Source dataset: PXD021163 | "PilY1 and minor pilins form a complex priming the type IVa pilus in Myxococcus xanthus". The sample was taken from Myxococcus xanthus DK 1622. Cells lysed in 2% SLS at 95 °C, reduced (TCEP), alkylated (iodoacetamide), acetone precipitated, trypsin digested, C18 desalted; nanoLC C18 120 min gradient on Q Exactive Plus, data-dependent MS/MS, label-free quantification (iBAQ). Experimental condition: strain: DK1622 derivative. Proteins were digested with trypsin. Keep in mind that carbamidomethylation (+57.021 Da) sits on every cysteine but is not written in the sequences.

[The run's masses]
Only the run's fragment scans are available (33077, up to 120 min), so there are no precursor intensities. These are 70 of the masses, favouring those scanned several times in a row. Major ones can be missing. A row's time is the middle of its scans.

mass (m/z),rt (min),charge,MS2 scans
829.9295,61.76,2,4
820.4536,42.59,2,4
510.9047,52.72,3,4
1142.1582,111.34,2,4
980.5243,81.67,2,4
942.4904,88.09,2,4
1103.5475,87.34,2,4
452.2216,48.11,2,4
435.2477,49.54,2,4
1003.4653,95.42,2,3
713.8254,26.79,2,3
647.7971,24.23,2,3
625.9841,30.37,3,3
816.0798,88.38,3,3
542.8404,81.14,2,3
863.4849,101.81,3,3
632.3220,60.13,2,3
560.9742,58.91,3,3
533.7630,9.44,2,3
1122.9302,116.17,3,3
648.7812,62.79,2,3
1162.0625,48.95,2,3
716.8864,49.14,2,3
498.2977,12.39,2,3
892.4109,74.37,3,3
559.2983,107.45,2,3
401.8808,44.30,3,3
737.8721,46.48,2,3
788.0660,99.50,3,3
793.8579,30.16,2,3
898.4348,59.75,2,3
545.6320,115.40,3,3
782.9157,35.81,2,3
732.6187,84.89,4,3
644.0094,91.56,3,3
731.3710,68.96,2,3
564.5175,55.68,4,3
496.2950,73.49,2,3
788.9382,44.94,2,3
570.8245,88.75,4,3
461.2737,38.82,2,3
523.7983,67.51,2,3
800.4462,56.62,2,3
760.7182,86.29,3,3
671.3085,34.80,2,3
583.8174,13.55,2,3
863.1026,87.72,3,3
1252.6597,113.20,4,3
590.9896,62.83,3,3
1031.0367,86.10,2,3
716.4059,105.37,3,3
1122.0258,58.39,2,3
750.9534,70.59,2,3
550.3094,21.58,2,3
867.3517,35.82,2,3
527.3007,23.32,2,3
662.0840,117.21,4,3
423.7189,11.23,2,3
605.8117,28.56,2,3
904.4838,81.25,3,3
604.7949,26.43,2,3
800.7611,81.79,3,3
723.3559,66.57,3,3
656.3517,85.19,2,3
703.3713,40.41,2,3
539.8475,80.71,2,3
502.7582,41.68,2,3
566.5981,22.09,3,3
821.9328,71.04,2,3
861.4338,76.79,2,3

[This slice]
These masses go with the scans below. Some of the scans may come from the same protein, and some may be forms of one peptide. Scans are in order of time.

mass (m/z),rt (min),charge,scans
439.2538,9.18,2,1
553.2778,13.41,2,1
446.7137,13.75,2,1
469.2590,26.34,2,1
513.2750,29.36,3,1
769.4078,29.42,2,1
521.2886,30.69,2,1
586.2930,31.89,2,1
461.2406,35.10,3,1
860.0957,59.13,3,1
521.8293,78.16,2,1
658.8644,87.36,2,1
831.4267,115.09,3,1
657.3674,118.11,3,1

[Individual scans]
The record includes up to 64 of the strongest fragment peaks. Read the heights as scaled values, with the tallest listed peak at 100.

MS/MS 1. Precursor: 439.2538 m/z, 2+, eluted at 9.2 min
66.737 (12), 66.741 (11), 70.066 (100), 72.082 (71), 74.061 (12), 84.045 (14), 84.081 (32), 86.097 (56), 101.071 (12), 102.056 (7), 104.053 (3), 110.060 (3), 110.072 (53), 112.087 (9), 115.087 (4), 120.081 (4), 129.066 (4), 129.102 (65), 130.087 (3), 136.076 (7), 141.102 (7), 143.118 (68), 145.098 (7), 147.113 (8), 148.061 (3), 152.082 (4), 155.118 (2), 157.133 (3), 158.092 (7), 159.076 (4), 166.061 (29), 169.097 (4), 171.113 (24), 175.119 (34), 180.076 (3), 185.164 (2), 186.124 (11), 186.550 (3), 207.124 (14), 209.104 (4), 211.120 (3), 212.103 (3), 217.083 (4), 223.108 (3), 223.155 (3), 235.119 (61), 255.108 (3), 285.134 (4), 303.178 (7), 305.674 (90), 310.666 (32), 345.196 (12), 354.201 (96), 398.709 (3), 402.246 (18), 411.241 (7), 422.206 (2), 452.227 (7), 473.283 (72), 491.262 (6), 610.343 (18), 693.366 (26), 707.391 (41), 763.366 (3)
What it could be:
- AVPHAVGAR (prob. 99%)
Ion assignments:
m/z 70.066: imm(P)
m/z 354.201: y7^2
m/z 305.674: y6^2
m/z 473.283: y5
m/z 72.082: imm(V)
m/z 143.118: a2
m/z 235.119: internal PH
m/z 110.072: imm(H)
m/z 707.391: y7
m/z 175.119: y1
m/z 171.113: b2
m/z 402.246: y4
m/z 610.343: y6
m/z 207.124: internal PH-CO
m/z 101.071: internal GA-CO
m/z 112.087: imm(R-NH3)
m/z 303.178: y3
m/z 158.092: y1-NH3
m/z 129.066: internal GA
m/z 209.104: internal HA

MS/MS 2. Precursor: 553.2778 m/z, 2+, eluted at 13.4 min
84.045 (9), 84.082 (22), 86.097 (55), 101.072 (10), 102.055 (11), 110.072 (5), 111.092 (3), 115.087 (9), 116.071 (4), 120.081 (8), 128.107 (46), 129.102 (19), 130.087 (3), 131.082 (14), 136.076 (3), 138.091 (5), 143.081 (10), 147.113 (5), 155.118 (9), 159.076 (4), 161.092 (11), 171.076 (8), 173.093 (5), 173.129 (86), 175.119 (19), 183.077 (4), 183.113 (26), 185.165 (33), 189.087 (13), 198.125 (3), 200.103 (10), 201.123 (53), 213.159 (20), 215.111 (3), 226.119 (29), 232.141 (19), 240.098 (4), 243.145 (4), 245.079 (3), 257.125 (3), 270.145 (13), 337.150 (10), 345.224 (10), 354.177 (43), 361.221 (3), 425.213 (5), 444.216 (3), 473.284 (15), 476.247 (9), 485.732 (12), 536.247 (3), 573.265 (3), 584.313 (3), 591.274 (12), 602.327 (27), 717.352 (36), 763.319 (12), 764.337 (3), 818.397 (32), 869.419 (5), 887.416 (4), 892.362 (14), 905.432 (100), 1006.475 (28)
What it could be:
- VTSTDEQLGR (prob. 99%)
Ion assignments:
m/z 905.432: y8
m/z 173.129: a2
m/z 86.097: imm(L/I)
m/z 201.123: b2
m/z 717.352: y6
m/z 818.397: y7
m/z 1006.475: y9
m/z 602.327: y5
m/z 183.113: b2-H2O
m/z 232.141: y2
m/z 175.119: y1
m/z 473.284: y4
m/z 270.145: b3-H2O
m/z 189.087: internal TS
m/z 161.092: internal TS-CO
m/z 102.055: imm(E)
m/z 345.224: y3
m/z 101.072: imm(Q)
m/z 84.045: imm(E-H2O)
m/z 171.076: internal TS-H2O
m/z 887.416: y8-H2O
m/z 584.313: y5-H2O
m/z 245.079: internal DE
m/z 444.216: y8-H2O^2
m/z 215.111: y2-NH3

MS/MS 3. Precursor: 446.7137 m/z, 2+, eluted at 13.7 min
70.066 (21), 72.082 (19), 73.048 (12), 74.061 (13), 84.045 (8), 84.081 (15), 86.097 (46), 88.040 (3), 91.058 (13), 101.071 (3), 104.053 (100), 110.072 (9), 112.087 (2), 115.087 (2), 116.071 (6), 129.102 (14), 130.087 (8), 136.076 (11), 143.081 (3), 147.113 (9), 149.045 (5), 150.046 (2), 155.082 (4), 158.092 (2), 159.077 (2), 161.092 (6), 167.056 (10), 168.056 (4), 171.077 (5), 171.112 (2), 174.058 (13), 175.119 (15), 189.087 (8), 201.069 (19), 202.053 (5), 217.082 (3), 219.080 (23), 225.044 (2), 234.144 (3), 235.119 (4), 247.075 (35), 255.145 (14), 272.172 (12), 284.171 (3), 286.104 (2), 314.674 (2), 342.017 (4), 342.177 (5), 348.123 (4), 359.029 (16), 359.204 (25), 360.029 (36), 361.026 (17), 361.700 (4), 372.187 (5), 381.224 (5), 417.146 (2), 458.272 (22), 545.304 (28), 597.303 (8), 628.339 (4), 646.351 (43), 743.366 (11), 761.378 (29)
What it could be:
- MDTSVSPR (prob. 99%)
Ion assignments:
m/z 104.053: imm(M)
m/z 646.351: y6
m/z 247.075: b2
m/z 761.378: y7
m/z 545.304: y5
m/z 359.204: y3
m/z 219.080: a2
m/z 458.272: y4
m/z 70.066: imm(P)
m/z 72.082: imm(V)
m/z 175.119: y1
m/z 255.145: y2-NH3
m/z 74.061: imm(T)
m/z 272.172: y2
m/z 743.366: y7-H2O
m/z 189.087: internal TS
m/z 161.092: internal TS-CO
m/z 171.077: internal TS-H2O
m/z 342.177: y3-NH3
m/z 372.187: y7-H2O^2
m/z 348.123: b3
m/z 628.339: y6-H2O
m/z 217.082: internal DT
m/z 88.040: imm(D)
m/z 417.146: b4-H2O
m/z 314.674: y6-H2O^2
m/z 158.092: y1-NH3
m/z 112.087: imm(R-NH3)

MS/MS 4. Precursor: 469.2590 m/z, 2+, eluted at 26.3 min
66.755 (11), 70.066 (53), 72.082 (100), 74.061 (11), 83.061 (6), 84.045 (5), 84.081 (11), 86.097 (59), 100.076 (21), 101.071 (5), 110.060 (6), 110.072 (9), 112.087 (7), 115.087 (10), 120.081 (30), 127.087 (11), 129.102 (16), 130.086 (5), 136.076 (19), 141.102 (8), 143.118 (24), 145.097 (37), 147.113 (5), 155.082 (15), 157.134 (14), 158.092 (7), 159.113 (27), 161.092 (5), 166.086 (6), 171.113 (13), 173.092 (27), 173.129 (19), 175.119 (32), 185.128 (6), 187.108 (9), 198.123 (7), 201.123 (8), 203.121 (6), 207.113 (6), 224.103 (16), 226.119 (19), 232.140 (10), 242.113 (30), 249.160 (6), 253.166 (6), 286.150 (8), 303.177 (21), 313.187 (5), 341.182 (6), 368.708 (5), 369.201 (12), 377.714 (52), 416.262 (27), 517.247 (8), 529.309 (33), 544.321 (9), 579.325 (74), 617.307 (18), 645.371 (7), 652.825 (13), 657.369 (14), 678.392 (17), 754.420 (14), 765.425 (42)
What it could be:
- ATSVYLAGR (prob. 99%)
Ion assignments:
m/z 72.082: imm(V)
m/z 579.325: y5
m/z 86.097: imm(L/I)
m/z 765.425: y7
m/z 145.097: a2
m/z 175.119: y1
m/z 242.113: b3-H2O
m/z 173.092: b2
m/z 416.262: y4
m/z 159.113: internal SV-CO
m/z 303.177: y3
m/z 136.076: imm(Y)
m/z 678.392: y6
m/z 155.082: b2-H2O
m/z 157.134: internal LA-CO
m/z 74.061: imm(T)
m/z 232.140: y2
m/z 187.108: internal SV
m/z 286.150: y3-NH3
m/z 112.087: imm(R-NH3)
m/z 158.092: y1-NH3
m/z 185.128: internal LA
m/z 341.182: b4-H2O

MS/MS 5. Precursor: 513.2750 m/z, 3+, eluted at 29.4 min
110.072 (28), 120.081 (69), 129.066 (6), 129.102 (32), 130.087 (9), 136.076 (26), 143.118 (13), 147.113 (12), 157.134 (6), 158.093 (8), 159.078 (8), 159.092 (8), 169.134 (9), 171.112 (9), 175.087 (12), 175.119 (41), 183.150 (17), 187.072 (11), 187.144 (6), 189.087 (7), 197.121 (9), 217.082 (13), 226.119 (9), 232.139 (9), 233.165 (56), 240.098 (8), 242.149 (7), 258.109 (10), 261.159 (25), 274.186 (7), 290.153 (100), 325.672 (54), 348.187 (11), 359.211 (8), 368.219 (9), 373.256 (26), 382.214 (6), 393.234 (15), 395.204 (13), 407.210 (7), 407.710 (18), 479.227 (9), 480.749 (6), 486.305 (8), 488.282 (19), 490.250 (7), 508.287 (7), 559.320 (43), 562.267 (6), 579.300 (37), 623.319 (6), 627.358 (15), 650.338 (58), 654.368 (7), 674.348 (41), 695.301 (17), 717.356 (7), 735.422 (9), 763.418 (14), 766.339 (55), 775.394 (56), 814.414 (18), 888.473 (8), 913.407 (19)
What it could be:
- RVHADALTDADVVR (prob. 99%)
Ion assignments:
m/z 290.153: b5^2
m/z 120.081: b2-NH3^2
m/z 650.338: b6
m/z 775.394: y7
m/z 325.672: b6^2
m/z 559.320: y5
m/z 674.348: y6
m/z 175.119: y1
m/z 579.300: b5
m/z 110.072: imm(H)
m/z 373.256: y3
m/z 488.282: y4
m/z 393.234: b3
m/z 763.418: b7
m/z 217.082: internal TD
m/z 187.072: internal AD
m/z 258.109: internal ADA
m/z 735.422: a7
m/z 197.121: b3^2
m/z 888.473: y8
m/z 158.093: y1-NH3
m/z 274.186: y2
m/z 189.087: internal TD-CO
m/z 490.250: b9^2
m/z 382.214: b7^2

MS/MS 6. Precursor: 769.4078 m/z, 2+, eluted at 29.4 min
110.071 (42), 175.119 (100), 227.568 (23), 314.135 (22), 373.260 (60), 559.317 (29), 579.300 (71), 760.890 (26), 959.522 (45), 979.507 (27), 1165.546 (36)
Same neutral mass as scan 5, at another charge and at about the same time. The peaks in common include that scan's b5, y1, y3 and y5.
What it could be:
- RVHADALTDADVVR (prob. 90%)
Ion assignments:
m/z 175.119: y1
m/z 579.300: b5
m/z 373.260: y3
m/z 959.522: y9
m/z 110.071: imm(H)
m/z 1165.546: b11
m/z 559.317: y5
m/z 979.507: b9
m/z 760.890: prec-NH3^2

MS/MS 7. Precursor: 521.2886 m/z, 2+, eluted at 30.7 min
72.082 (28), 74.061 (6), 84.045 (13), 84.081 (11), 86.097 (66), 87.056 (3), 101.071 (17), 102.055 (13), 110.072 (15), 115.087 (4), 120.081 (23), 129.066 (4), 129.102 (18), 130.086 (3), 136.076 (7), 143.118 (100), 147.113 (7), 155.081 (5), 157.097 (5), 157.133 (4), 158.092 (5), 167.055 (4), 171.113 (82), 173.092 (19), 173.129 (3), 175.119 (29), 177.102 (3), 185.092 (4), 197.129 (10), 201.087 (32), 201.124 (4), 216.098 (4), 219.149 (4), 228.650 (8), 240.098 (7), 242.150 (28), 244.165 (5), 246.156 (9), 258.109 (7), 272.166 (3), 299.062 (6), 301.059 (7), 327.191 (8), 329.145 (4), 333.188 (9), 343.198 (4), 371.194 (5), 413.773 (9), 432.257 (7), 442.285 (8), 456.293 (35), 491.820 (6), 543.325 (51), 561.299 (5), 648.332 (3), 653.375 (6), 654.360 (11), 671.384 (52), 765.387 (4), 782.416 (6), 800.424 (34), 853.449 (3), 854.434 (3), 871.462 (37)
What it could be:
- GLAEQSPLAR (prob. 99%)
Ion assignments:
m/z 143.118: a2
m/z 171.113: b2
m/z 86.097: imm(L/I)
m/z 671.384: y6
m/z 543.325: y5
m/z 871.462: y8
m/z 456.293: y4
m/z 800.424: y7
m/z 201.087: internal AE
m/z 175.119: y1
m/z 242.150: b3
m/z 173.092: internal AE-CO
m/z 101.071: imm(Q)
m/z 84.045: imm(E-H2O)
m/z 102.055: imm(E)
m/z 654.360: y6-NH3
m/z 246.156: y2
m/z 327.191: y6-H2O^2
m/z 240.098: internal EQ-H2O
m/z 258.109: internal EQ
m/z 782.416: y7-H2O
m/z 653.375: y6-H2O
m/z 371.194: b4
m/z 157.097: internal SP-CO
m/z 158.092: y1-NH3
m/z 329.145: internal AEQ
m/z 343.198: a4
m/z 185.092: internal SP
m/z 216.098: internal QS
m/z 272.166: y5^2
m/z 854.434: y8-NH3
m/z 853.449: y8-H2O

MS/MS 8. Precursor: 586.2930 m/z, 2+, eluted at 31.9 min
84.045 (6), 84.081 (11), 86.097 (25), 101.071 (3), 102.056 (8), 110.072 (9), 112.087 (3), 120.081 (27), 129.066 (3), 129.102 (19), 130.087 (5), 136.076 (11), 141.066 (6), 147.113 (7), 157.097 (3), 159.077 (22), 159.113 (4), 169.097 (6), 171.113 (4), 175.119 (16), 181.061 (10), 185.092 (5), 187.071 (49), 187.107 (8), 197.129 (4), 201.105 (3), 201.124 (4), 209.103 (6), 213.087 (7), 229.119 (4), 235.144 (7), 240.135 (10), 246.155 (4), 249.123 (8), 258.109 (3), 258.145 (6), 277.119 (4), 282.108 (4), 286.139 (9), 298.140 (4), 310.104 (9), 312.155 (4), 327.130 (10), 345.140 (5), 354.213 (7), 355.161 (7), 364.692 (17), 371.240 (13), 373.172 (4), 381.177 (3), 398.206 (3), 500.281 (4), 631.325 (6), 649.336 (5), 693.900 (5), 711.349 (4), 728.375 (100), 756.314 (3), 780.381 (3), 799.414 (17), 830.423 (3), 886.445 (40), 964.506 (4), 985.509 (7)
What it could be:
- GEVSAPMEPVR (prob. 99%)
Ion assignments:
m/z 728.375: y6
m/z 187.071: b2
m/z 886.445: y8
m/z 159.077: a2
m/z 799.414: y7
m/z 364.692: y6^2
m/z 175.119: y1
m/z 371.240: y3
m/z 286.139: b3
m/z 102.056: imm(E)
m/z 187.107: internal VS
m/z 355.161: b4-H2O
m/z 354.213: y3-NH3
m/z 985.509: y9
m/z 258.145: a3
m/z 169.097: internal AP
m/z 84.045: imm(E-H2O)
m/z 631.325: y5
m/z 229.119: internal EV
m/z 711.349: y6-NH3
m/z 201.124: internal EV-CO
m/z 500.281: y4
m/z 197.129: internal PV
m/z 159.113: internal VS-CO
m/z 373.172: b4
m/z 112.087: imm(R-NH3)

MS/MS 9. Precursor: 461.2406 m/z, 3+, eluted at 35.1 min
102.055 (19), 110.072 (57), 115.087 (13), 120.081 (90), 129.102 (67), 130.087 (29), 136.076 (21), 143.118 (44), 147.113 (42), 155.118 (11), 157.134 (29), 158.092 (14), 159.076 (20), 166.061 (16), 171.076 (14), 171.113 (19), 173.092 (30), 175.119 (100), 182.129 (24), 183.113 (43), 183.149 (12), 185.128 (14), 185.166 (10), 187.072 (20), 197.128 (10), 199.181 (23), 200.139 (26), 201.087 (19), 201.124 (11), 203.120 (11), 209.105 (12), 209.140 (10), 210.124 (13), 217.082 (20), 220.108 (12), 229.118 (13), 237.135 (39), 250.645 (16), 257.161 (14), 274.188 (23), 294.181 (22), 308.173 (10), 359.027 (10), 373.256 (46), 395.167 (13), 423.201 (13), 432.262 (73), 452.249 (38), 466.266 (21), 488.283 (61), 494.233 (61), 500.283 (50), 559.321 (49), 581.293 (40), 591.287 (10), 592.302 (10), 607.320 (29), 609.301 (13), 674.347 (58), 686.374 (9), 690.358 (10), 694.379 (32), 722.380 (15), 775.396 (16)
Compared with scan 6, the neutral mass is about 156.10 Da lighter. Shared peaks include that scan's y1, y3 and y5. Shifted by that mass: scan 6's b5 to 423.201 (b4 here).
What it could be:
- VHADALTDADVVR (prob. 99%)
Ion assignments:
m/z 175.119: y1
m/z 494.233: b5
m/z 488.283: y4
m/z 674.347: y6
m/z 110.072: imm(H)
m/z 559.321: y5
m/z 373.256: y3
m/z 237.135: b2
m/z 607.320: b6
m/z 274.188: y2
m/z 775.396: y7
m/z 257.161: y2-NH3
m/z 158.092: y1-NH3
m/z 395.167: internal HADA
m/z 423.201: b4
m/z 690.358: b7-H2O
m/z 308.173: b3
m/z 209.140: a2

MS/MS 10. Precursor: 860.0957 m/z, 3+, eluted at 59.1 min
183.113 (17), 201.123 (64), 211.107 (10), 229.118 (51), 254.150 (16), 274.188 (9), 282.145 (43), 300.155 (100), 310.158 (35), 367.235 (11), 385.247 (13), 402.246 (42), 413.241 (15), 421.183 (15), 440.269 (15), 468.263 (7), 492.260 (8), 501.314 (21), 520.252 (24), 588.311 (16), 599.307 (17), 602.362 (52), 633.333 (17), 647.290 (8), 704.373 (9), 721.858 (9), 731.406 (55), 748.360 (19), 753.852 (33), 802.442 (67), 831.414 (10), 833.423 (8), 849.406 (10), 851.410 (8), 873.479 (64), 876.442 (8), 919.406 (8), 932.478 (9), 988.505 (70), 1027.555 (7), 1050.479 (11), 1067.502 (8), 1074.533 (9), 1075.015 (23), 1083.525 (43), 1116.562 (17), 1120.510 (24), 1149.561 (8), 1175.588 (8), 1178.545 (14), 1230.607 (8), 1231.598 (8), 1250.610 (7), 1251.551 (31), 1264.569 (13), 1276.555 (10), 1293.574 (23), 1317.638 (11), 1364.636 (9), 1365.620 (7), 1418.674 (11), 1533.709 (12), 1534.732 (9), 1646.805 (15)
What it could be:
- EVALPEGHVLDTSNQDAAETVGAVR (prob. 99%)
Ion assignments:
m/z 300.155: b3
m/z 988.505: y10
m/z 802.442: y8
m/z 873.479: y9
m/z 201.123: a2
m/z 731.406: y7
m/z 602.362: y6
m/z 229.118: b2
m/z 1083.525: y21^2
m/z 282.145: b3-H2O
m/z 402.246: y4
m/z 520.252: internal PEGHV
m/z 1075.015: y21-NH3^2
m/z 501.314: y5
m/z 633.333: internal PEGHVL
m/z 1116.562: y11
m/z 413.241: b4
m/z 421.183: internal PEGH
m/z 1646.805: y16
m/z 385.247: a4
m/z 1533.709: y15
m/z 1317.638: y13
m/z 211.107: b2-H2O
m/z 274.188: y2
m/z 932.478: b9
m/z 1230.607: y12
m/z 833.423: b8
m/z 1175.588: y23^2
m/z 1027.555: b10-H2O

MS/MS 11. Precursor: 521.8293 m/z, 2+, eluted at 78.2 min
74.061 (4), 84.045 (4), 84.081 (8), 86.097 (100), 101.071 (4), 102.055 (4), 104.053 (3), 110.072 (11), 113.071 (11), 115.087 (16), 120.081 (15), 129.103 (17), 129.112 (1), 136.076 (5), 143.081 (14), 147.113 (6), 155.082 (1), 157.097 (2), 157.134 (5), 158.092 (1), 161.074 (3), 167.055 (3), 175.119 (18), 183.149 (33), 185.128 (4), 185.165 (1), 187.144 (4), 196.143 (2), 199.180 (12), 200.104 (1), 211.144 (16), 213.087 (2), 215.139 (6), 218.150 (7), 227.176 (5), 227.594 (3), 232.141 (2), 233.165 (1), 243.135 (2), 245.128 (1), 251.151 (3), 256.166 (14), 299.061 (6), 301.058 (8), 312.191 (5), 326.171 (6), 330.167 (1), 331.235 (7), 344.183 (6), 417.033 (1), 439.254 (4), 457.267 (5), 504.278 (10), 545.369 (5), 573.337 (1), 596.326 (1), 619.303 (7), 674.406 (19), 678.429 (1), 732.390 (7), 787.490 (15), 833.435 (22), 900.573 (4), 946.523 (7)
What it could be:
- AALLETILAK (prob. 99%)
Ion assignments:
m/z 86.097: imm(L/I)
m/z 674.406: y6
m/z 129.103: y1-H2O
m/z 115.087: a2
m/z 787.490: y7
m/z 143.081: b2
m/z 256.166: b3
m/z 84.081: imm(K-NH3)
m/z 331.235: y3
m/z 218.150: y2
m/z 326.171: internal LET-H2O
m/z 344.183: internal LET
m/z 147.113: y1
m/z 545.369: y5
m/z 457.267: internal LLET
m/z 74.061: imm(T)
m/z 102.055: imm(E)
m/z 900.573: y8
m/z 84.045: imm(E-H2O)

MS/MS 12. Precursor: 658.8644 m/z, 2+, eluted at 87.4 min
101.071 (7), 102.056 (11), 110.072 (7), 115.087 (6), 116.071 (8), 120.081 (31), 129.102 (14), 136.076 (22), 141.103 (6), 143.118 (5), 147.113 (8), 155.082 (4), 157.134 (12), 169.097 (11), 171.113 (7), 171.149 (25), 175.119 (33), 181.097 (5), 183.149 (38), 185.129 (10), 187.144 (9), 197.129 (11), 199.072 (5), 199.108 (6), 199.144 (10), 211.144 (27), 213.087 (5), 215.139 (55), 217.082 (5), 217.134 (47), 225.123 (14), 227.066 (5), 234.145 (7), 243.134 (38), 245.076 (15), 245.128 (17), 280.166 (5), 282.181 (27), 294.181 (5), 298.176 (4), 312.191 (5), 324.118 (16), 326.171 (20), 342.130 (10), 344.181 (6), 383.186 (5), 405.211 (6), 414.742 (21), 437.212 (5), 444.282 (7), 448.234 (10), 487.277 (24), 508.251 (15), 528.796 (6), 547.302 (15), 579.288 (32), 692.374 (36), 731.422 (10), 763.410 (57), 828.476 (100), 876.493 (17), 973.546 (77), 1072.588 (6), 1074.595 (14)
What it could be:
- ELTPLALAAFDR (prob. 99%)
Ion assignments:
m/z 973.546: y9
m/z 763.410: y7
m/z 215.139: a2
m/z 243.134: b2
m/z 183.149: internal PL-CO
m/z 692.374: y6
m/z 175.119: y1
m/z 579.288: y5
m/z 120.081: imm(F)
m/z 282.181: internal PLA
m/z 211.144: internal PL
m/z 487.277: y9^2
m/z 326.171: b3-H2O
m/z 876.493: y8
m/z 508.251: y4
m/z 225.123: b2-H2O
m/z 1074.595: y10
m/z 157.134: internal LA-CO
m/z 102.056: a1
m/z 185.129: internal LA
m/z 171.113: internal TP-CO
m/z 528.796: y10-H2O^2
m/z 199.108: internal TP
m/z 344.181: b3
m/z 437.212: y3
m/z 294.181: internal LTP-H2O
m/z 312.191: internal LTP
m/z 181.097: internal TP-H2O
Probably mixed in: EDPFPALVAMAR (2+, m/z 658.84): b2 245.076, b3 342.130, y4 448.234, y5 547.302, y7 731.422, y8 828.476

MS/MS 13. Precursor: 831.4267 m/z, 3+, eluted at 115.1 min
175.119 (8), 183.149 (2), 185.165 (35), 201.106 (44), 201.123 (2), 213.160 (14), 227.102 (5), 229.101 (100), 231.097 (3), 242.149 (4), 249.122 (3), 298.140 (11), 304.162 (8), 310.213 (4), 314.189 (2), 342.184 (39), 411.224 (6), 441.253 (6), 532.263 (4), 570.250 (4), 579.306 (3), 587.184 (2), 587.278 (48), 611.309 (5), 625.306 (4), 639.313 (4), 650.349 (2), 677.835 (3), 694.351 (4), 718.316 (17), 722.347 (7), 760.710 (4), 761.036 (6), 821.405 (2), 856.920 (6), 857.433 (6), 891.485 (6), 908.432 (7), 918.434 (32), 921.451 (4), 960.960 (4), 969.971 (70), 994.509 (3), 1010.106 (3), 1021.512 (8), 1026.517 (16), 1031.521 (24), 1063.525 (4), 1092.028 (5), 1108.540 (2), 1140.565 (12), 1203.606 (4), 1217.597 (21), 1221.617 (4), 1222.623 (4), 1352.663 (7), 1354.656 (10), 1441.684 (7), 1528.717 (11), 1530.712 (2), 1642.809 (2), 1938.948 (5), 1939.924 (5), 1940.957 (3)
What it could be:
- VLPMLPEALSSHWLSLMPGEER (prob. 99%)
Ion assignments:
m/z 229.101: internal PM
m/z 969.971: y17^2
m/z 587.278: y5
m/z 201.106: internal PM-CO
m/z 342.184: internal LPM
m/z 185.165: a2
m/z 918.434: y8
m/z 1031.521: y9
m/z 1217.597: y10
m/z 718.316: y6
m/z 1026.517: y18^2
m/z 213.160: b2
m/z 1140.565: y20^2
m/z 1528.717: y13
m/z 298.140: internal PEA
m/z 1354.656: y11
m/z 304.162: y2
m/z 175.119: y1
m/z 1441.684: y12
m/z 856.920: y15^2
m/z 441.253: b4
m/z 411.224: internal LPEA
m/z 1938.948: y17
m/z 227.102: internal PE
m/z 1092.028: y19^2
m/z 921.451: y16^2
m/z 960.960: y17-H2O^2
m/z 760.710: y20^3
m/z 570.250: y5-NH3
m/z 639.313: internal PMLPEA
m/z 310.213: b3
m/z 677.835: y11^2
m/z 821.405: y14^2
m/z 201.123: internal LS

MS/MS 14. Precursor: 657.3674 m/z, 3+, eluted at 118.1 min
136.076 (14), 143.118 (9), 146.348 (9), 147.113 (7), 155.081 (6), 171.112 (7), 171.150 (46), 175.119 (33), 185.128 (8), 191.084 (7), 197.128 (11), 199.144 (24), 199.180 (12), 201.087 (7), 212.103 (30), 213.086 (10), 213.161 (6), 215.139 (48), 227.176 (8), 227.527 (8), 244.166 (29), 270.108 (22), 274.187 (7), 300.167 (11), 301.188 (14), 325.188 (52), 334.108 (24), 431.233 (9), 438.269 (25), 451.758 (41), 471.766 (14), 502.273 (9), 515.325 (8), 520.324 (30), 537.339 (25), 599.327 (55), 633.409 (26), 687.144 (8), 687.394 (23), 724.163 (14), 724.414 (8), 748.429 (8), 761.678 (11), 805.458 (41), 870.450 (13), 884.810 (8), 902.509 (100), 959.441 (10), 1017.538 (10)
What it could be:
- VVPNLLVSMDPGDLFVVR (prob. 99%)
Ion assignments:
m/z 902.509: y8
m/z 325.188: internal PNL
m/z 171.150: a2
m/z 805.458: y7
m/z 451.758: y8^2
m/z 175.119: y1
m/z 520.324: y4
m/z 633.409: y5
m/z 438.269: internal PNLL
m/z 537.339: internal PNLLV
m/z 199.144: b2
m/z 334.108: internal SMD
m/z 270.108: internal DPG
m/z 1017.538: y9
m/z 431.233: internal LVSM
m/z 748.429: y6
m/z 274.187: y2

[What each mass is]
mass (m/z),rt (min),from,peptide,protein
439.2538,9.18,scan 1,AVPHAVGAR,exoribonuclease II (Q1DGB6)
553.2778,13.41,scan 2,VTSTDEQLGR,exoribonuclease II (Q1DGB6)
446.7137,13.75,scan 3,MDTSVSPR,exoribonuclease II (Q1DGB6)
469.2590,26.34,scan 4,ATSVYLAGR,exoribonuclease II (Q1DGB6)
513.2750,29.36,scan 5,RVHADALTDADVVR,Shikimate kinase (Q1DA83)
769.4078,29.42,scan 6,RVHADALTDADVVR,Shikimate kinase (Q1DA83)
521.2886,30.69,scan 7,GLAEQSPLAR,Shikimate kinase (Q1DA83)
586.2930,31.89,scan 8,GEVSAPMEPVR,exoribonuclease II (Q1DGB6)
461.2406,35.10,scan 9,VHADALTDADVVR,Shikimate kinase (Q1DA83)
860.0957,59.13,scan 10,EVALPEGHVLDTSNQDAAETVGAVR,Shikimate kinase (Q1DA83)
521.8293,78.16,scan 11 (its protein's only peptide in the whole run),AALLETILAK,Methyltransferase type 12 (Q1CZN4) (rests on one peptide)
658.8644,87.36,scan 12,ELTPLALAAFDR,exoribonuclease II (Q1DGB6)
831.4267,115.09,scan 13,VLPMLPEALSSHWLSLMPGEER,exoribonuclease II (Q1DGB6)
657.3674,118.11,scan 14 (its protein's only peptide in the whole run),VVPNLLVSMDPGDLFVVR,cynT (rests on one peptide)

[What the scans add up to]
- Scans 1, 2, 3, 4, 8, 12 and 13: 7 peptides of exoribonuclease II (MXAN_0024, Q1DGB6). These scans cover residues 1-8, 168-176, 237-267, 310-320, 430-441 and 615-624 of its 631 residues.
- Scans 5, 6, 7, 9 and 10: 4 peptides of Shikimate kinase (MXAN_2219, Q1DA83). These scans cover residues 23-32, 126-139 and 147-171 of its 184 residues.